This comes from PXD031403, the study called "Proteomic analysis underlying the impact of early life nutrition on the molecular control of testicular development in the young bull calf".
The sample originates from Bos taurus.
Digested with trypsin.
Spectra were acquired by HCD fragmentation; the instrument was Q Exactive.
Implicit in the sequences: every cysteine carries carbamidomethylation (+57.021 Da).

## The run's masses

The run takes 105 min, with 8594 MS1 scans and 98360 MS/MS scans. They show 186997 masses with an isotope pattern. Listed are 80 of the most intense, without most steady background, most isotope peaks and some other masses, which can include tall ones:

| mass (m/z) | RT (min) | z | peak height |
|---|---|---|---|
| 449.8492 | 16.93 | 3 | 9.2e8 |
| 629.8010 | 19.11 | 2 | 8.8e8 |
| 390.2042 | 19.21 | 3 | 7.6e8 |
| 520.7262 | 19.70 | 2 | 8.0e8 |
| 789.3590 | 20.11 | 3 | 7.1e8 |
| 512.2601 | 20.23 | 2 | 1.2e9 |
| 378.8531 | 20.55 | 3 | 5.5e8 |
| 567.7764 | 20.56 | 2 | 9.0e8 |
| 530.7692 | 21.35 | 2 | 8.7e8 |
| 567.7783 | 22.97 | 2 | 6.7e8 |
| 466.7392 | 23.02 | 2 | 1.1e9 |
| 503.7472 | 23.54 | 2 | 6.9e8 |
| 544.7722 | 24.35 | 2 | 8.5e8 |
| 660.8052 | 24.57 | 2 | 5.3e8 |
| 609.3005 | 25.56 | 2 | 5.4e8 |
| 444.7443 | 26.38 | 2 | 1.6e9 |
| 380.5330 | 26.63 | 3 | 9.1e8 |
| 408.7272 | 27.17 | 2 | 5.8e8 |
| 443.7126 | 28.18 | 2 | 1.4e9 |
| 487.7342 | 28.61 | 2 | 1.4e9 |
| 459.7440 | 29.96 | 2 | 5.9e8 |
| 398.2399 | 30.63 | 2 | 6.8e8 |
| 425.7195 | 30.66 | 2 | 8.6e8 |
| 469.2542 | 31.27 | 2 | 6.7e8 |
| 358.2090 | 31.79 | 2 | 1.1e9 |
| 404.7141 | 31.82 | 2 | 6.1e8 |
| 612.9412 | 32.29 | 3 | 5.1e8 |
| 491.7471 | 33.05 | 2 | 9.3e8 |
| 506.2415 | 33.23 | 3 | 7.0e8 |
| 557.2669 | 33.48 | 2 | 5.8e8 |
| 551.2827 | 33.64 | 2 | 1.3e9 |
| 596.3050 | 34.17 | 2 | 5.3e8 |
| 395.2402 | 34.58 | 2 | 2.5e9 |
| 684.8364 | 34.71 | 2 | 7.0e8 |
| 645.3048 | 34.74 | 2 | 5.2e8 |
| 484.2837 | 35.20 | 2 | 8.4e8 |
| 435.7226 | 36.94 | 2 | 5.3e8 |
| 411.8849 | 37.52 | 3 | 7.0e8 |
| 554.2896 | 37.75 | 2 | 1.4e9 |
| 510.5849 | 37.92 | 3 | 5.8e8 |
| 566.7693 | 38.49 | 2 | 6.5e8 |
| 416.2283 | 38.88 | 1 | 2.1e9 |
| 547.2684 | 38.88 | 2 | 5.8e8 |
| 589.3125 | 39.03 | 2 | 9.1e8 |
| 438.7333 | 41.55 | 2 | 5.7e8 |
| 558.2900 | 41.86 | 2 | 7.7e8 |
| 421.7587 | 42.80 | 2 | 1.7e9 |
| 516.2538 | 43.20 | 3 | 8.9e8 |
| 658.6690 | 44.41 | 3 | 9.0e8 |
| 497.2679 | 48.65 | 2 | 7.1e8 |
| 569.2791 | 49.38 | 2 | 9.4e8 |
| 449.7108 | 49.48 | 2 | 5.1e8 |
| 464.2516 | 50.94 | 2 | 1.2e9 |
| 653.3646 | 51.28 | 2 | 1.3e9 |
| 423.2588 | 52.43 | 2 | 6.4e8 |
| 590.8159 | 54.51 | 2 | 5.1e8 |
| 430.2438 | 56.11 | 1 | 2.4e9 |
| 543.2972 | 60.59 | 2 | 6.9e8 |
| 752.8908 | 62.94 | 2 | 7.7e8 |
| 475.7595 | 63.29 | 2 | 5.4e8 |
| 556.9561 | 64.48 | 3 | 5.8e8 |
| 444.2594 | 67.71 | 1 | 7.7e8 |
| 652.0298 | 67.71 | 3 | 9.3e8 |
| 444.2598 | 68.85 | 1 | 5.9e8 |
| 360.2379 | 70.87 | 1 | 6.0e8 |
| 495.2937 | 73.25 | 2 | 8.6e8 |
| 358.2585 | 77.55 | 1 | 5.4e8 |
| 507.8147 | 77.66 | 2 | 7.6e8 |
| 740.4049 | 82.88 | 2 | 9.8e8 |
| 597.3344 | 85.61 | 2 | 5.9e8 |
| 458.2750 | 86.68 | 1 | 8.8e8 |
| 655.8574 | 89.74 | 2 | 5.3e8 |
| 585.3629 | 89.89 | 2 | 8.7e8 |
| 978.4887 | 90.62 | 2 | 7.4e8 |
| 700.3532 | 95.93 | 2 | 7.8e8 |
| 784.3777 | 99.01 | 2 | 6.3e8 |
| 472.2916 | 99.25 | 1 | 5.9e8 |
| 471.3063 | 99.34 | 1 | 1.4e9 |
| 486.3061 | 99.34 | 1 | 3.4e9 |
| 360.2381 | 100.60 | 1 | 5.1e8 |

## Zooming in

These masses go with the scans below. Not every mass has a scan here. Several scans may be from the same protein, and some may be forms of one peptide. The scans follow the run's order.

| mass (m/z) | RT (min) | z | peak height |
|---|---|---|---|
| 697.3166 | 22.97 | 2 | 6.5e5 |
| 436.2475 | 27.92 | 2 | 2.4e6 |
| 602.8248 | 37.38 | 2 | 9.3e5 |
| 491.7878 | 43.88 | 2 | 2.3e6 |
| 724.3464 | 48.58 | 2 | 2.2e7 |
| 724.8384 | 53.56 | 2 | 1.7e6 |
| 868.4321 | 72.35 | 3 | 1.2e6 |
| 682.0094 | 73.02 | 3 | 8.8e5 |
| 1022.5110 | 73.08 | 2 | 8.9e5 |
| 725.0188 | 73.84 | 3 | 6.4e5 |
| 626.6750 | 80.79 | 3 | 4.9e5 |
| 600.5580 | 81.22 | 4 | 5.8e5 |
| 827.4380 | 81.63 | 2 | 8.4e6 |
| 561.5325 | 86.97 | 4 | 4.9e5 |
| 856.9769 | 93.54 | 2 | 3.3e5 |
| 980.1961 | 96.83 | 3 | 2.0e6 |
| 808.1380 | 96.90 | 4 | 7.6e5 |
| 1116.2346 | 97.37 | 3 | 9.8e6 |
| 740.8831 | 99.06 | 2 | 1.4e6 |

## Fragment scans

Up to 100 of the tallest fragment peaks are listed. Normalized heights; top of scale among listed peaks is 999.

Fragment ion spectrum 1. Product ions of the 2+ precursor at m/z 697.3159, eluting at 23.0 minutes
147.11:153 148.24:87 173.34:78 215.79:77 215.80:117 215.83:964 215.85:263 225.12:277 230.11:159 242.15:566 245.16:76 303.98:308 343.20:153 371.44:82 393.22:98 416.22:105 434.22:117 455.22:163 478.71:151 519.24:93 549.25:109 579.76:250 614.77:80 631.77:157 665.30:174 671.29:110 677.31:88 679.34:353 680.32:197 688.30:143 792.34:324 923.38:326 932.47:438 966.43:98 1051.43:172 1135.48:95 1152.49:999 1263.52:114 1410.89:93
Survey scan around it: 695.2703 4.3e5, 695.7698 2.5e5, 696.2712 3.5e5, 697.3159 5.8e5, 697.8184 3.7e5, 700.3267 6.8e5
Potential peptides: {"LQTQMDQDEGTK": 0.99}
Source protein: Conserved oligomeric Golgi complex subunit 3 (COG3, E1BGA6)
Peak annotations: 147.11 (y1), 225.12 (b2-NH3), 230.11 (int(QT)), 242.15 (b2), 343.20 (b3), 416.22 (y4-H2O), 434.22 (y4), 549.25 (y5), 631.77 (y11-H2O++), 677.31 (y6), 792.34 (y7), 923.38 (y8), 1051.43 (y9), 1152.49 (y10), 1263.52 (y11-NH3)

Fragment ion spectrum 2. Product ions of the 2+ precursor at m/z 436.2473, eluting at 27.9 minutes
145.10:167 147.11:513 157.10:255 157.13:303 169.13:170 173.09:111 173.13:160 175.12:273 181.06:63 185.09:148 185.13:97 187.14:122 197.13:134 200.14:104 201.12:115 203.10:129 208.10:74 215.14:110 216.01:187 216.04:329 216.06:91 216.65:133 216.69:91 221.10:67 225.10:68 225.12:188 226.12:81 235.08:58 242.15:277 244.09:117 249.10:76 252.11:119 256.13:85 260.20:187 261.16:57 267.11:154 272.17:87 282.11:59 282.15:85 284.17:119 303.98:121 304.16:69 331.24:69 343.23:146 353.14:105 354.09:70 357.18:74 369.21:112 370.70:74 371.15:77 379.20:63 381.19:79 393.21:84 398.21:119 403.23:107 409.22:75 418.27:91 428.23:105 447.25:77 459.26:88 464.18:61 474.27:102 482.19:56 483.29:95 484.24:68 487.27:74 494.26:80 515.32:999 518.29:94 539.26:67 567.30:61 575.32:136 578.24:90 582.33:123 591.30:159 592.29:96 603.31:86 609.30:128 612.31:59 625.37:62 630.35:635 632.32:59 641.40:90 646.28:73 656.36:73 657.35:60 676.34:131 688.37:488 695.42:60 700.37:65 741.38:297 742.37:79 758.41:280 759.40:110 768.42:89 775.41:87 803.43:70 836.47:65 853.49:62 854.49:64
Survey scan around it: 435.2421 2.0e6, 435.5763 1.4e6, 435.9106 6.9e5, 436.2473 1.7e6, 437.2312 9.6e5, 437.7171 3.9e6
Potential peptides: {"LQDPSAIK": 0.99}
Source protein: Tumor necrosis factor alpha-induced protein 2 (LOC112443175, A0A3Q1M7I6)
Peak annotations: 147.11 (y1), 201.12 (y4-NH3++), 225.12 (b2-NH3), 242.15 (b2), 256.13 (int(PSA)), 260.20 (y2), 331.24 (y3), 357.18 (b3), 369.21 (int(PSAI)), 370.70 (y7-H2O++), 371.15 (int(DPSA)), 418.27 (y4), 515.32 (y5), 630.35 (y6), 741.38 (y7-NH3), 758.41 (y7)

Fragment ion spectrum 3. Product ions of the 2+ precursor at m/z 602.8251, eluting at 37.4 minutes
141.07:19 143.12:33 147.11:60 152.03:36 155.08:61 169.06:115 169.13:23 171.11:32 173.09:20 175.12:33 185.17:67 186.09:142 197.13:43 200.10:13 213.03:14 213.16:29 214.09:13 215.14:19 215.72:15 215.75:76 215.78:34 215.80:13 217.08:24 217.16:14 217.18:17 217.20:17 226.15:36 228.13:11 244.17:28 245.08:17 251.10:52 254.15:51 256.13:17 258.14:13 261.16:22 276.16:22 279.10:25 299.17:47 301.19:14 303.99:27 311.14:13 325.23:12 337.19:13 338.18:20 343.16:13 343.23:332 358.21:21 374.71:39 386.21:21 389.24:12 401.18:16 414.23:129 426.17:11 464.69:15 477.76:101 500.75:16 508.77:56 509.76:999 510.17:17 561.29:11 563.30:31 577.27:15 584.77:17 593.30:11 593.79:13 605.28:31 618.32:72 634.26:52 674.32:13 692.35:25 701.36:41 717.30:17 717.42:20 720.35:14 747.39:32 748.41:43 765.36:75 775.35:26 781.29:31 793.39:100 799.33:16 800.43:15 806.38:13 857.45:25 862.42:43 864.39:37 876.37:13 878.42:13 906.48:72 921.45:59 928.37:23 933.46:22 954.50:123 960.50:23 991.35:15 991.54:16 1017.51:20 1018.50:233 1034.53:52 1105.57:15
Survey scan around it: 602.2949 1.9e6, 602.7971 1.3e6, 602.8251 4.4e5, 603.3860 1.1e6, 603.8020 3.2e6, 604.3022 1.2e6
Potential peptides: {"VAQITESSLEK": 0.90}
Source protein: Focadhesin (FOCAD, A0A3Q1MN26)
Peak annotations: 143.12 (a2), 147.11 (y1), 171.11 (b2), 258.14 (y2-H2O), 276.16 (y2), 299.17 (b3), 389.24 (y3), 508.77 (y9-H2O++), 563.30 (y5), 692.35 (y6), 793.39 (y7), 906.48 (y8), 1017.51 (y9-NH3), 1034.53 (y9), 1105.57 (y10)

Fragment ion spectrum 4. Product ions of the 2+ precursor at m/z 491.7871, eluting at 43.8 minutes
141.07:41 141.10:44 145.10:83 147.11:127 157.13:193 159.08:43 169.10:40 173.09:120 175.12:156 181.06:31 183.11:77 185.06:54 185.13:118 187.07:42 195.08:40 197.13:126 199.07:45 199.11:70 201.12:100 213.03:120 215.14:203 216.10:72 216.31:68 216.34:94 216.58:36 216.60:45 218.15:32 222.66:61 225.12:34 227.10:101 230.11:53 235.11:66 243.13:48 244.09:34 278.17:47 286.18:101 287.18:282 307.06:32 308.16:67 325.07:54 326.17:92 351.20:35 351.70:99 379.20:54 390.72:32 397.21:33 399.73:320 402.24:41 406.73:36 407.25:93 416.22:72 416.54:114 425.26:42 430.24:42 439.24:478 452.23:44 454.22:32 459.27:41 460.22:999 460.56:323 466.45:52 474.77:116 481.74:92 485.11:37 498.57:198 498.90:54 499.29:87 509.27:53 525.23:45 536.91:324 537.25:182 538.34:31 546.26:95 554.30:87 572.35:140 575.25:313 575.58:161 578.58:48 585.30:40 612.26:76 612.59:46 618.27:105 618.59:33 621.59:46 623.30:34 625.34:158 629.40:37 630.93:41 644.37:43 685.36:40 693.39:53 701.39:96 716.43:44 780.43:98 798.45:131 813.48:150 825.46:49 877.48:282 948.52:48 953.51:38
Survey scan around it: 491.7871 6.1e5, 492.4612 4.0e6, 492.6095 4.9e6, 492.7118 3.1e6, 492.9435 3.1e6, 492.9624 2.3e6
Potential peptides: {"LAPELQGVR": 0.90}
Source protein: Tumor necrosis factor alpha-induced protein 2 (LOC112443175, A0A3Q1M7I6)
Peak annotations: 157.13 (a2), 175.12 (y1), 185.13 (b2), 351.20 (y6++), 390.72 (y7-H2O++), 399.73 (y7++), 459.27 (y4), 572.35 (y5), 701.39 (y6), 780.43 (y7-H2O), 798.45 (y7)
Another precursor seems to contribute: TQYEQSLAELHR, charge 3, m/z 492.25; its peaks: 230.11 (b2), 425.26 (y3), 554.30 (y4), 625.34 (y5), 825.46 (y7), 953.51 (y8)

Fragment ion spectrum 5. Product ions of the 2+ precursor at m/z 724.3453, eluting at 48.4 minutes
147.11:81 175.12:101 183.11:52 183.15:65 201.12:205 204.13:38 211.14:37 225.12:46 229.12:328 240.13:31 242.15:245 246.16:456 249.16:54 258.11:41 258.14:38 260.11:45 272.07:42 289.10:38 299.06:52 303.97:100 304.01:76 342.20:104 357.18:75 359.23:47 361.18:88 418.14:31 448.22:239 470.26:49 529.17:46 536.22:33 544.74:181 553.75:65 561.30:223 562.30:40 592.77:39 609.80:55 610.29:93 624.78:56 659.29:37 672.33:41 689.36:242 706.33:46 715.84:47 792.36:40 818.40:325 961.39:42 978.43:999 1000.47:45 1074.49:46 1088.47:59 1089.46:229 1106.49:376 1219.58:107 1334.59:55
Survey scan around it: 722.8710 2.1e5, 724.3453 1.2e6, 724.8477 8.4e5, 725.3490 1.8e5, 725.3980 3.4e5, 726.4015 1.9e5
Potential peptides: {"LDIQCEQLSDAR": 0.99}
Source protein: Ribonuclease inhibitor (RNH1, A0AAA9SSX1)
Peak annotations: 175.12 (y1), 201.12 (a2), 229.12 (b2), 242.15 (int(IQ)), 246.16 (y2), 289.10 (int(QC)), 342.20 (b3), 357.18 (int(DIQ)), 361.18 (y3), 418.14 (int(QCE)), 448.22 (y4), 470.26 (b4), 544.74 (y9-H2O++), 553.75 (y9++), 561.30 (y5), 610.29 (y10++), 659.29 (y11-NH3++), 672.33 (y6-NH3), 689.36 (y6), 715.84 (parent-NH3++), 818.40 (y7), 978.43 (y8), 1000.47 (b8), 1088.47 (y9-H2O), 1089.46 (y9-NH3), 1106.49 (y9), 1219.58 (y10), 1334.59 (y11)

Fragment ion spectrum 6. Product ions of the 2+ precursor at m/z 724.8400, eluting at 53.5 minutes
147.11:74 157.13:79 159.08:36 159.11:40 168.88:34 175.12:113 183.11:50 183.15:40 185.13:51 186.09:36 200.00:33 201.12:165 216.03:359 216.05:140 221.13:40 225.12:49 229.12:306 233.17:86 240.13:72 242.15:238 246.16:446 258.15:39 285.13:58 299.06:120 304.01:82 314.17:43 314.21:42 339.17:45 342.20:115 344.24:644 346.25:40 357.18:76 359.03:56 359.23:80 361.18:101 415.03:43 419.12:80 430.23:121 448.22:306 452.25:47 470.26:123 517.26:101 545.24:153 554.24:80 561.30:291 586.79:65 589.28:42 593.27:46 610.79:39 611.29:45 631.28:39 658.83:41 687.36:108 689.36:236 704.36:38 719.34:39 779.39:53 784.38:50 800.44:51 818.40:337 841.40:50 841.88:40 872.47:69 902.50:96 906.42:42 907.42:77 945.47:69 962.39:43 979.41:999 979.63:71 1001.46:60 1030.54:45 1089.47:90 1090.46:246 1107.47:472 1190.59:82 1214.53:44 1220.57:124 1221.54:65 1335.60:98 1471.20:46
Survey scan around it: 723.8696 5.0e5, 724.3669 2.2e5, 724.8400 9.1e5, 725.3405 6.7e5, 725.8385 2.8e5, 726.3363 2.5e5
Potential peptides: {"LDIQCEQ[+0.9840]LSDAR": 0.30, "LDIQ[+0.9840]CEQLSDAR": 0.05, "something unlisted": 0.65}
The peaks do not settle the modification site.
Source protein: Ribonuclease inhibitor (RNH1, A0AAA9SSX1), if the peptide is right
Peak annotations (first sequence): 175.12 (y1), 201.12 (a2), 229.12 (b2), 242.15 (int(IQ)), 246.16 (y2), 314.21 (a3), 342.20 (b3), 357.18 (int(DIQ)), 361.18 (y3), 419.12 (int(CEQ[+0.9840])), 448.22 (y4), 452.25 (b4-H2O), 470.26 (b4), 545.24 (y9-H2O++), 554.24 (y9++), 561.30 (y5), 962.39 (y8-NH3), 979.41 (y8), 1001.46 (b8), 1089.47 (y9-H2O), 1090.46 (y9-NH3), 1107.47 (y9), 1220.57 (y10), 1335.60 (y11)

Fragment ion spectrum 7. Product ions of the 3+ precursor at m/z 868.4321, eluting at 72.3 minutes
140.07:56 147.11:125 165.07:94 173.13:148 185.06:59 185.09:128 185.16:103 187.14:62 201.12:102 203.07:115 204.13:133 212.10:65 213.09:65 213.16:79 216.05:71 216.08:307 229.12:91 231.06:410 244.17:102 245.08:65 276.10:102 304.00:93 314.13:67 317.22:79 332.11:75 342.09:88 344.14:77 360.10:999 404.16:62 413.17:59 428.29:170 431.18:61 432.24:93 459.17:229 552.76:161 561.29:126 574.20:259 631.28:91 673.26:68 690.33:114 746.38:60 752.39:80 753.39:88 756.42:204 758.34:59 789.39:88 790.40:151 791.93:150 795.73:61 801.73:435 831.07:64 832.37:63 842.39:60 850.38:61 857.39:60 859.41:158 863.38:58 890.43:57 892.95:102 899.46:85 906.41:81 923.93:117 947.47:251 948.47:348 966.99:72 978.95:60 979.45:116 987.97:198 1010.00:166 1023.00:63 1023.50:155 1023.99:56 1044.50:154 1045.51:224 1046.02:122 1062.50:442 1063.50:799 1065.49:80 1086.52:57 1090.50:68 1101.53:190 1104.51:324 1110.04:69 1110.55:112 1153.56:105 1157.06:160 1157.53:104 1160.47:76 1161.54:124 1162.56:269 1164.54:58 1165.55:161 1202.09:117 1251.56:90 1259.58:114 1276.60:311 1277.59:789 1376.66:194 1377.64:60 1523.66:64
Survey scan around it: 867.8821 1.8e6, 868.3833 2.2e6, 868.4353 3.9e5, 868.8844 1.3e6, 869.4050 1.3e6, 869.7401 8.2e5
Potential peptides: {"LSPSEASFSDVRLEEAEPPNSLTK": 0.90}
Source protein: Conserved oligomeric Golgi complex subunit 3 (COG3, E1BGA6)
Peak annotations: 147.11 (y1), 173.13 (a2), 201.12 (b2), 756.42 (y7), 791.93 (y14++), 801.73 (y22+++), 892.95 (y16++), 1010.00 (y18++), 1045.51 (y19++), 1101.53 (y20-NH3++), 1110.04 (y20++), 1110.55 (y20++ 13C), 1153.56 (y21++), 1202.09 (y22++), 1259.58 (b12-NH3), 1276.60 (b12)
Another precursor seems to contribute: AEASGVELGEFPDAQPTCGGLSEGAR, charge 3, m/z 869.07; its peaks: 746.38 (y8), 906.41 (y9), 1090.50 (b11), 1104.51 (y11)

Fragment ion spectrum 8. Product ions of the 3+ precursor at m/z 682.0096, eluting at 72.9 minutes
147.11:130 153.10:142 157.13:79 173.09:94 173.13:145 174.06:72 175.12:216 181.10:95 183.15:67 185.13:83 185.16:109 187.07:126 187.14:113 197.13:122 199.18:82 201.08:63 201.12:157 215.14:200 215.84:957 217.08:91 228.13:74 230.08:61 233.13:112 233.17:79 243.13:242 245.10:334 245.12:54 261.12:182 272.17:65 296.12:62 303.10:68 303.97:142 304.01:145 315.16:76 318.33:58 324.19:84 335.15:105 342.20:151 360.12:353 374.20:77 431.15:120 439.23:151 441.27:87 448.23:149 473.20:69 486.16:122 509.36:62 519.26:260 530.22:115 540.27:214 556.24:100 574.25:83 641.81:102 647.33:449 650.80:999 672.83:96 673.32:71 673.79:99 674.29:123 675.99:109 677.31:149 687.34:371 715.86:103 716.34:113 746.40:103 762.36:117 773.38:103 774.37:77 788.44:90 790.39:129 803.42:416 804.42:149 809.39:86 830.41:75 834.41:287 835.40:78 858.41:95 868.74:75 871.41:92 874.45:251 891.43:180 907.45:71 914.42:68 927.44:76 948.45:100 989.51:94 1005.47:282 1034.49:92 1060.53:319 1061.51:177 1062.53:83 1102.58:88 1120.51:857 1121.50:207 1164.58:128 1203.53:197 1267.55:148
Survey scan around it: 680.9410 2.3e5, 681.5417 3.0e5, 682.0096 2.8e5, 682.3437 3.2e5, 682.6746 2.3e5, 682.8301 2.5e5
Potential peptides: {"ELVVSNNDIGEAGVQALCR": 0.99}
Source protein: Ribonuclease inhibitor (RNH1, A0AAA9SSX1)
Peak annotations: 175.12 (y1), 215.14 (a2), 228.13 (int(AGV)), 243.13 (b2), 324.19 (b3-H2O), 335.15 (y2), 342.20 (b3), 431.15 (int(SNND)), 441.27 (b4), 448.23 (y3), 519.26 (y4), 647.33 (y5), 675.99 (parent-H2O+++), 746.40 (y6), 803.42 (y7), 871.41 (b8), 874.45 (y8), 1060.53 (y10)

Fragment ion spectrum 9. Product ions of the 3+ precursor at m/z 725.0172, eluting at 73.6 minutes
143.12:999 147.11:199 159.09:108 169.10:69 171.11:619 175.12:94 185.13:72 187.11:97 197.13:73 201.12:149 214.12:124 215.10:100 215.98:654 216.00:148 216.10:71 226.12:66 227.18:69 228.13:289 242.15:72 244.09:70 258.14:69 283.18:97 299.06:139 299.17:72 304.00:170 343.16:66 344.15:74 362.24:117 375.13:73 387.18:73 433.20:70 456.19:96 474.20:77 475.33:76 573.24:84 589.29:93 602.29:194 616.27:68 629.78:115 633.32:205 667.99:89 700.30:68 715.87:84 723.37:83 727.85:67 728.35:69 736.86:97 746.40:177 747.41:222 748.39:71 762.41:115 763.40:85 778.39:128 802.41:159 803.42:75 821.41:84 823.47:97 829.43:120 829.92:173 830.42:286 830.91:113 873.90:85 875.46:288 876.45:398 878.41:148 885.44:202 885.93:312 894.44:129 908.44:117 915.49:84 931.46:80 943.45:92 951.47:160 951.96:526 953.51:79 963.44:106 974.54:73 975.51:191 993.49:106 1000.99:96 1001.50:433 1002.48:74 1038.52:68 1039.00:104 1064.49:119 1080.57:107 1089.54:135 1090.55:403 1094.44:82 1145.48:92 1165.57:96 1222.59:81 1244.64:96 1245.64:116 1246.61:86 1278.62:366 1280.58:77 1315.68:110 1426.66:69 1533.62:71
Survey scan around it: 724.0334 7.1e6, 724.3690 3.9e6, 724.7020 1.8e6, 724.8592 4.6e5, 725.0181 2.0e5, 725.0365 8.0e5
Potential peptides: {"PTSENRDESELLTVPDGWK": 0.50, "something unlisted": 0.50}
Source protein: KRR1 small subunit processome component homolog (KRR1, Q3B7L9), if the peptide is right
Peak annotations: 147.11 (y1), 159.09 (imm. W), 171.11 (a2), 258.14 (a3), 343.16 (b6++), 456.19 (b8-H2O++), 573.24 (b10++), 602.29 (y5), 629.78 (b11++), 727.85 (b13-H2O++), 728.35 (b13-H2O++ 13C), 736.86 (b13++), 802.41 (y7), 915.49 (y8), 1038.52 (y18++), 1145.48 (b10), 1244.64 (y11), 1245.64 (y11 13C)

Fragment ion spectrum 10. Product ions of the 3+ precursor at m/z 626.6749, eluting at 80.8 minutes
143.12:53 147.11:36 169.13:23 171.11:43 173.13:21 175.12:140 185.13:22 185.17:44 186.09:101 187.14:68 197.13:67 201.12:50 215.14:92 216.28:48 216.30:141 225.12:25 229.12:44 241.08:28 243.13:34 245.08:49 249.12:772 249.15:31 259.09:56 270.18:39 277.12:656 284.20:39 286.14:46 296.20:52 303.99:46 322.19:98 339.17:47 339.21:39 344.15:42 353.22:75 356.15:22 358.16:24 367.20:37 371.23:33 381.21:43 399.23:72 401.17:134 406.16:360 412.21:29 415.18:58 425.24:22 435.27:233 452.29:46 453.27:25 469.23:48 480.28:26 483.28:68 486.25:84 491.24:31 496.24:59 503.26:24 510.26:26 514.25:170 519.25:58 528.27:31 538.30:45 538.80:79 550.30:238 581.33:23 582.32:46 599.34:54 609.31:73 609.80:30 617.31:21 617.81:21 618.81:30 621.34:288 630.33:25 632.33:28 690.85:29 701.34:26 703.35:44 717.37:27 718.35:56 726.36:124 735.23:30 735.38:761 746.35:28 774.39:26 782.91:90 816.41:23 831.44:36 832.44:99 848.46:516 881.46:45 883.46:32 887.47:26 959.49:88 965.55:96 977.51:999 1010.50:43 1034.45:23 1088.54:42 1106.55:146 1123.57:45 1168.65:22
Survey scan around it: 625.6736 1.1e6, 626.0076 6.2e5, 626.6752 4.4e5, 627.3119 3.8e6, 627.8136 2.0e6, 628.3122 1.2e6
Potential peptides: {"LTVIAEQIEHLQEQAR": 0.90}
Source protein: Chromosome 3 C1orf50 homolog (C3H1orf50, A0AAA9S6E2)
Peak annotations: 175.12 (y1), 187.14 (a2), 197.13 (b2-H2O), 215.14 (b2), 296.20 (b3-H2O), 503.26 (y4), 617.31 (y10-H2O++), 617.81 (y10-NH3++), 690.85 (y11++), 717.37 (y12-H2O++), 726.36 (y12++), 774.39 (y13-NH3++), 782.91 (y13++), 832.44 (y14++), 881.46 (y7), 1010.50 (y8), 1106.55 (y9-NH3)
Another precursor seems to contribute: FEELNADLFR, charge 2, m/z 627.31; its peaks: 277.12 (b2), 322.19 (y2), 406.16 (b3), 435.27 (y3), 519.25 (b4), 550.30 (y4), 621.34 (y5), 735.38 (y6), 848.46 (y7), 977.51 (y8)

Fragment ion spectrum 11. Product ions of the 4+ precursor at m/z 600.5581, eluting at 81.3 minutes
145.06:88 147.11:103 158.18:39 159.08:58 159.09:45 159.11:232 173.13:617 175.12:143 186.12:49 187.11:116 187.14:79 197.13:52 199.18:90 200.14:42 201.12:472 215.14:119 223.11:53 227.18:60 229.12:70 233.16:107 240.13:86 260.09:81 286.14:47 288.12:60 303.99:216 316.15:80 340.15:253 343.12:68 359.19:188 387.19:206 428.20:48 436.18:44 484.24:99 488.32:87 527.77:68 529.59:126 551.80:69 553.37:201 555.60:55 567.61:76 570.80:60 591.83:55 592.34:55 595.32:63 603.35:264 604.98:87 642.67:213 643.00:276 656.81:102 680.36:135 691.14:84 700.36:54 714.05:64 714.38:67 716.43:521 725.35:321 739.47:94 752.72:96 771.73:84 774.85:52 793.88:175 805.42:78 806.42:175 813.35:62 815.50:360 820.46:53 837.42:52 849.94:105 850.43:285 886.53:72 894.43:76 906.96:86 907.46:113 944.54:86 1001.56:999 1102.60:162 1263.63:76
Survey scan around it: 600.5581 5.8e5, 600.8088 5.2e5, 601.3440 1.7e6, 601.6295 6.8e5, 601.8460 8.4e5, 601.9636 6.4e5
Potential peptides: {"SGDTLLLLHHGDFSAEEVFRR": 0.99}
Source protein: Transmembrane protein 43 (TMEM43, A0AAA9S182)
Peak annotations: 145.06 (b2), 175.12 (y1), 260.09 (b3), 343.12 (b4-H2O), 529.59 (y13+++), 570.80 (y9++), 604.98 (y15+++), 642.67 (y16+++), 643.00 (y16+++ 13C), 656.81 (y11++), 680.36 (y17+++), 714.05 (y18+++), 725.35 (y12++), 793.88 (y13++), 850.43 (y14++), 906.96 (y15++), 907.46 (y15++ 13C)
Another precursor seems to contribute: VTGEVLDILSR, charge 2, m/z 601.34; its peaks: 201.12 (b2), 387.19 (b4), 488.32 (y4), 603.35 (y5), 716.43 (y6), 815.50 (y7), 944.54 (y8), 1001.56 (y9), 1102.60 (y10)

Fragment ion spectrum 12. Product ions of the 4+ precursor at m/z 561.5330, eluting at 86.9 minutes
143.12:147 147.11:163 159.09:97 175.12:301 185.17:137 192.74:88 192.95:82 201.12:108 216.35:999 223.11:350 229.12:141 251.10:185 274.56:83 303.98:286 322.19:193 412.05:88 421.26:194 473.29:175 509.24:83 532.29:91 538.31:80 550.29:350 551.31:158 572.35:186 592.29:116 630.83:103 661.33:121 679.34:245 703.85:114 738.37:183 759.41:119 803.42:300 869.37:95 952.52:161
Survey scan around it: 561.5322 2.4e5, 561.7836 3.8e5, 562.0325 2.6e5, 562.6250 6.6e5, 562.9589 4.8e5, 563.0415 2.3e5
Potential peptides: {"SGDTLLLLHHGDFSAEEVFR": 0.90}
Source protein: Transmembrane protein 43 (TMEM43, A0AAA9S182)
Peak annotations: 175.12 (y1), 322.19 (y2), 421.26 (y3), 532.29 (y4-H2O), 550.29 (y4), 661.33 (y5-H2O), 679.34 (y5), 703.85 (b13++), 738.37 (b14-H2O++)

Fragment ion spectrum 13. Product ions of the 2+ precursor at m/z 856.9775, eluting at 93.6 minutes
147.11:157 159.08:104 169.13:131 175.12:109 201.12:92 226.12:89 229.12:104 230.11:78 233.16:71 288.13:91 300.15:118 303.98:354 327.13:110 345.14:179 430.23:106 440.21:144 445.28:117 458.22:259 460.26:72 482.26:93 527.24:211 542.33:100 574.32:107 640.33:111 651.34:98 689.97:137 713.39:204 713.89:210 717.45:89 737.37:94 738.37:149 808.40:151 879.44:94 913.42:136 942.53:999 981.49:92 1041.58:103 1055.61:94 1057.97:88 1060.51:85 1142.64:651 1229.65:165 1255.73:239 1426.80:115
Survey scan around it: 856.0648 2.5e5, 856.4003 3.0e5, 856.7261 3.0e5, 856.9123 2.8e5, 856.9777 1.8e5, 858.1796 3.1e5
Potential peptides: {"SAADLISLPATVEGLQK": 0.99}
Source protein: EF-hand calcium binding domain 14 (EFCAB14, E1BKH6)
Peak annotations: 147.11 (y1), 159.08 (b2), 201.12 (int(IS)), 229.12 (int(DL)), 230.11 (b3), 300.15 (int(ADL)), 327.13 (b4-H2O), 345.14 (b4), 440.21 (b5-H2O), 445.28 (y4), 458.22 (b5), 574.32 (y5), 640.33 (b7-H2O), 942.53 (y9), 1055.61 (y10), 1142.64 (y11), 1255.73 (y12)

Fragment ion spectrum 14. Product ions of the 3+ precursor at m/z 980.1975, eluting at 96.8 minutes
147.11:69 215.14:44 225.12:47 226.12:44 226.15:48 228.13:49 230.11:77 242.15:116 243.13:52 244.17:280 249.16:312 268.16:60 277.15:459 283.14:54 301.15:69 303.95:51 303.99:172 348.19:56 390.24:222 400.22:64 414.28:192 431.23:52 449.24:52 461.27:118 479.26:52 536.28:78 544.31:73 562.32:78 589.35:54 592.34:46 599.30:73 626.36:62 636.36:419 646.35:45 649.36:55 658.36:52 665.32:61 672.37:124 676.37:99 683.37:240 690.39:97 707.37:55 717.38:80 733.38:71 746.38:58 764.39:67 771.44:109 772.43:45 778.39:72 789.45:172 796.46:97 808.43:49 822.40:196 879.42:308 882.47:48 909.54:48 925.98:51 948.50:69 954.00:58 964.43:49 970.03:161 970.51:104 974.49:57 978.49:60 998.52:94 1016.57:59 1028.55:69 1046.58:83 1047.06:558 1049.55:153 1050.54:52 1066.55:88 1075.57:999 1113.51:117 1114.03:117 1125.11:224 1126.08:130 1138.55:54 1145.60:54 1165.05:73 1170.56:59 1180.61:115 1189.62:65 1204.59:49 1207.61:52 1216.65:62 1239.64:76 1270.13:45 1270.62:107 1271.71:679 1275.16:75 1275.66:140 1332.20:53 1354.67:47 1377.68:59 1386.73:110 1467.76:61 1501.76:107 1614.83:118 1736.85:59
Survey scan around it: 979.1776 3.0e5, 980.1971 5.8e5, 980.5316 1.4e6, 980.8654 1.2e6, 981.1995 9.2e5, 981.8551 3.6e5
Potential peptides: {"YIIATQVGPGPQVLDDPGAHLLGPDGLPK": 0.99}
Source protein: Diphosphomevalonate decarboxylase (MVD, Q0P570)
Peak annotations: 147.11 (y1), 226.12 (int(PQ)), 226.15 (y2-H2O), 228.13 (int(QV)), 230.11 (int(TQ)), 244.17 (y2), 249.16 (a2), 268.16 (int(LGP)), 277.15 (b2), 283.14 (int(GPQ)), 301.15 (int(ATQ)), 390.24 (b3), 400.22 (int(ATQV)), 414.28 (y4), 461.27 (b4), 479.26 (int(PGPQV)), 544.31 (b5-H2O), 562.32 (b5), 589.35 (int(PGAHLL)), 592.34 (int(PGPQVL)), 626.36 (y6), 636.36 (y13++), 672.37 (b6-H2O), 683.37 (y7), 690.39 (b6), 771.44 (b7-H2O), 772.43 (b7-NH3), 789.45 (b7), 796.46 (y8), 909.54 (y9), 970.03 (y19++), 998.52 (y20++), 1046.58 (y10), 1047.06 (y21++), 1066.55 (y22-H2O++), 1075.57 (y22++), 1125.11 (y23++), 1180.61 (y24-NH3++), 1239.64 (y25++), 1271.71 (y13), 1275.16 (y26++), 1275.66 (y26++ 13C), 1386.73 (y14), 1501.76 (y15), 1614.83 (y16)

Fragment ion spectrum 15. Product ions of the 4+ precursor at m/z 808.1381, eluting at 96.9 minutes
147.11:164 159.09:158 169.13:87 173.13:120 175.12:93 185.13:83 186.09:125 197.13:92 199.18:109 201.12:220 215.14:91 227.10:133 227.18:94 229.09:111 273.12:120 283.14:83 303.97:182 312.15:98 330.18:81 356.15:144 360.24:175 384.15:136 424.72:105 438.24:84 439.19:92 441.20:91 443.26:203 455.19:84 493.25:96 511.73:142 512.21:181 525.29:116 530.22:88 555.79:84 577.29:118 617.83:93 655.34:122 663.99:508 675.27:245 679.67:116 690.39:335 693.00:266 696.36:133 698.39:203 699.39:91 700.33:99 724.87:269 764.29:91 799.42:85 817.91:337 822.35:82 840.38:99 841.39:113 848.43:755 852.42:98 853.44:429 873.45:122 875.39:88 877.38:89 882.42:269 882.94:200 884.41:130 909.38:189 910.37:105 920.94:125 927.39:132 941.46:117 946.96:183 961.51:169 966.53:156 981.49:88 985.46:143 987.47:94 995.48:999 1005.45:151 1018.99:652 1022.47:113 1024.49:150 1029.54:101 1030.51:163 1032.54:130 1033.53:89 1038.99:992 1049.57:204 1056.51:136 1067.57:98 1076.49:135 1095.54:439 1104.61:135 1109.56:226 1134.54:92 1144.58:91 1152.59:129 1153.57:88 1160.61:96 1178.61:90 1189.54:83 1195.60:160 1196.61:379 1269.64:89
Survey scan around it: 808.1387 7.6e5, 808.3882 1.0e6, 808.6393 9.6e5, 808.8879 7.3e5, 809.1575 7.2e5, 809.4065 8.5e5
Potential peptides: {"ESGQQYFSIISPEEWGTSRPHDFLGAYK": 0.99}
Source protein: Chromosome 3 C1orf50 homolog (C3H1orf50, A0AAA9S6E2)
Peak annotations: 147.11 (y1), 159.09 (imm. W), 273.12 (int(SGQ)), 356.15 (int(PEE)), 384.15 (b4-H2O), 438.24 (y4), 512.21 (b5-H2O), 530.22 (b5), 663.99 (y17+++), 675.27 (b6-H2O), 693.00 (y18+++), 696.36 (y12++), 698.39 (y6), 724.87 (y13++), 817.91 (y14++), 822.35 (b7-H2O), 882.42 (y15++), 909.38 (b8-H2O), 910.37 (b8-NH3), 927.39 (b8), 946.96 (y16++), 995.48 (y17++), 1022.47 (b9-H2O), 1029.54 (y9-H2O), 1030.51 (y9-NH3), 1038.99 (y18++), 1095.54 (y19++), 1153.57 (b10), 1195.60 (y21++)

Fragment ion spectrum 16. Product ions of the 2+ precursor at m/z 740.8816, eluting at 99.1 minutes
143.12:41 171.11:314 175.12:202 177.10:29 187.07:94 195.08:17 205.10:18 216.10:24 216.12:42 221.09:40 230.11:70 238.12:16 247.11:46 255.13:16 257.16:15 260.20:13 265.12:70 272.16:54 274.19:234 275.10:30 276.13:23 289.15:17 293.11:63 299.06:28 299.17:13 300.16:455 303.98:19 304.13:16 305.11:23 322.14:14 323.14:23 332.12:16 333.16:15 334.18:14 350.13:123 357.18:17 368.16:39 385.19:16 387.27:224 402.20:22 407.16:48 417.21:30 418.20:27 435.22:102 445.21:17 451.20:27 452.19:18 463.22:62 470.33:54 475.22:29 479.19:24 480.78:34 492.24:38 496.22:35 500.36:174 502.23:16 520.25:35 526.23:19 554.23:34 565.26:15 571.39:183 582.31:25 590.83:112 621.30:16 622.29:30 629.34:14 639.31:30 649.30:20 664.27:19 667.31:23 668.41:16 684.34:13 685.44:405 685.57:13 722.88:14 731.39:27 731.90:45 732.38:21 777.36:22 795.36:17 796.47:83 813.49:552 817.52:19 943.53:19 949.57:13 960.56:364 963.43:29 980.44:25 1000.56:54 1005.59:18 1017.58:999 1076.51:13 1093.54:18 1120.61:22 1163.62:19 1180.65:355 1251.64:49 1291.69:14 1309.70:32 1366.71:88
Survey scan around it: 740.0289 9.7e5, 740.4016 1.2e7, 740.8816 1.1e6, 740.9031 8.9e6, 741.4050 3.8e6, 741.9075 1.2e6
Potential peptides: {"TQMDGMSFLPILK": 0.90}
Source protein: N-acetylglucosamine-6-sulfatase (GNS, Q1LZH9)
Peak annotations: 230.11 (b2), 260.20 (y2), 333.16 (a3), 470.33 (y4), 817.52 (y7), 1005.59 (y9), 1120.61 (y10), 1251.64 (y11)
Another precursor seems to contribute: LGEYGFQNALIVR, charge 2, m/z 740.40; its peaks: 171.11 (b2), 175.12 (y1), 274.19 (y2), 300.16 (b3), 387.27 (y3), 463.22 (b4), 500.36 (y4), 520.25 (b5), 571.39 (y5), 667.31 (b6), 685.44 (y6), 813.49 (y7), 960.56 (y8), 1017.58 (y9), 1093.54 (b10), 1180.65 (y10), 1309.70 (y11), 1366.71 (y12)

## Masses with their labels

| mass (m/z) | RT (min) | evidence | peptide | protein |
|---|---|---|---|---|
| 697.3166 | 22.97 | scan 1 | LQTQMDQDEGTK | COG3 |
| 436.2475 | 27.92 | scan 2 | LQDPSAIK | Tumor necrosis factor alpha-induced protein 2 (A0A3Q1M7I6) |
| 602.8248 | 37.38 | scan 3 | VAQITESSLEK | FOCAD |
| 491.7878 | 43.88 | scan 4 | LAPELQGVR | Tumor necrosis factor alpha-induced protein 2 (A0A3Q1M7I6) |
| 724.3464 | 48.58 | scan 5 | LDIQCEQLSDAR | RNH1 |
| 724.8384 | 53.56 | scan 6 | LDIQCEQ[+0.9840]LSDAR (only a guess) | RNH1, if the peptide is right |
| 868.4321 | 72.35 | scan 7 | LSPSEASFSDVRLEEAEPPNSLTK | COG3 |
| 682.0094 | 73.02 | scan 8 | ELVVSNNDIGEAGVQALCR | RNH1 |
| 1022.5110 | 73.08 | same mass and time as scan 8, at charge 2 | ELVVSNNDIGEAGVQALCR | RNH1 |
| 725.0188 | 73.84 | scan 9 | PTSENRDESELLTVPDGWK (uncertain) | KRR1, if the peptide is right |
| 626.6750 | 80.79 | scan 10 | LTVIAEQIEHLQEQAR | C3H1orf50 |
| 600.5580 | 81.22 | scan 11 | SGDTLLLLHHGDFSAEEVFRR | TMEM43 |
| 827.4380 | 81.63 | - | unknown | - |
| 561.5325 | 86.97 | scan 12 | SGDTLLLLHHGDFSAEEVFR | TMEM43 |
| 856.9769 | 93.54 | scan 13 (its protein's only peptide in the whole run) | SAADLISLPATVEGLQK | EFCAB14 (rests on one peptide) |
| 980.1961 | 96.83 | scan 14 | YIIATQVGPGPQVLDDPGAHLLGPDGLPK | MVD |
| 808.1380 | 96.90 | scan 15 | ESGQQYFSIISPEEWGTSRPHDFLGAYK | C3H1orf50 |
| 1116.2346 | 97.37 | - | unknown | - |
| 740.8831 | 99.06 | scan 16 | TQMDGMSFLPILK | GNS |

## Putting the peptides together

- Scans 1 and 7: 2 peptides of Conserved oligomeric Golgi complex subunit 3 (COG3, E1BGA6). These scans cover residues 116-127 and 510-533 of its 831 residues.
- Scans 2 and 4: 2 peptides of Tumor necrosis factor alpha-induced protein 2 (LOC112443175, A0A3Q1M7I6). These scans cover residues 432-440 and 724-731 of its 880 residues.
- Scans 5 and 8: 2 peptides of Ribonuclease inhibitor (RNH1, A0AAA9SSX1). These scans cover residues 77-88 and 243-261 of its 530 residues. Scan 6 may belong here too.
- Scans 10 and 15: 2 peptides of Chromosome 3 C1orf50 homolog (C3H1orf50, A0AAA9S6E2). These scans cover residues 78-93 and 126-153 of its 204 residues.
- Scans 11 and 12: 2 peptides of Transmembrane protein 43 (TMEM43, A0AAA9S182). These scans cover residues 321-341 of its 442 residues.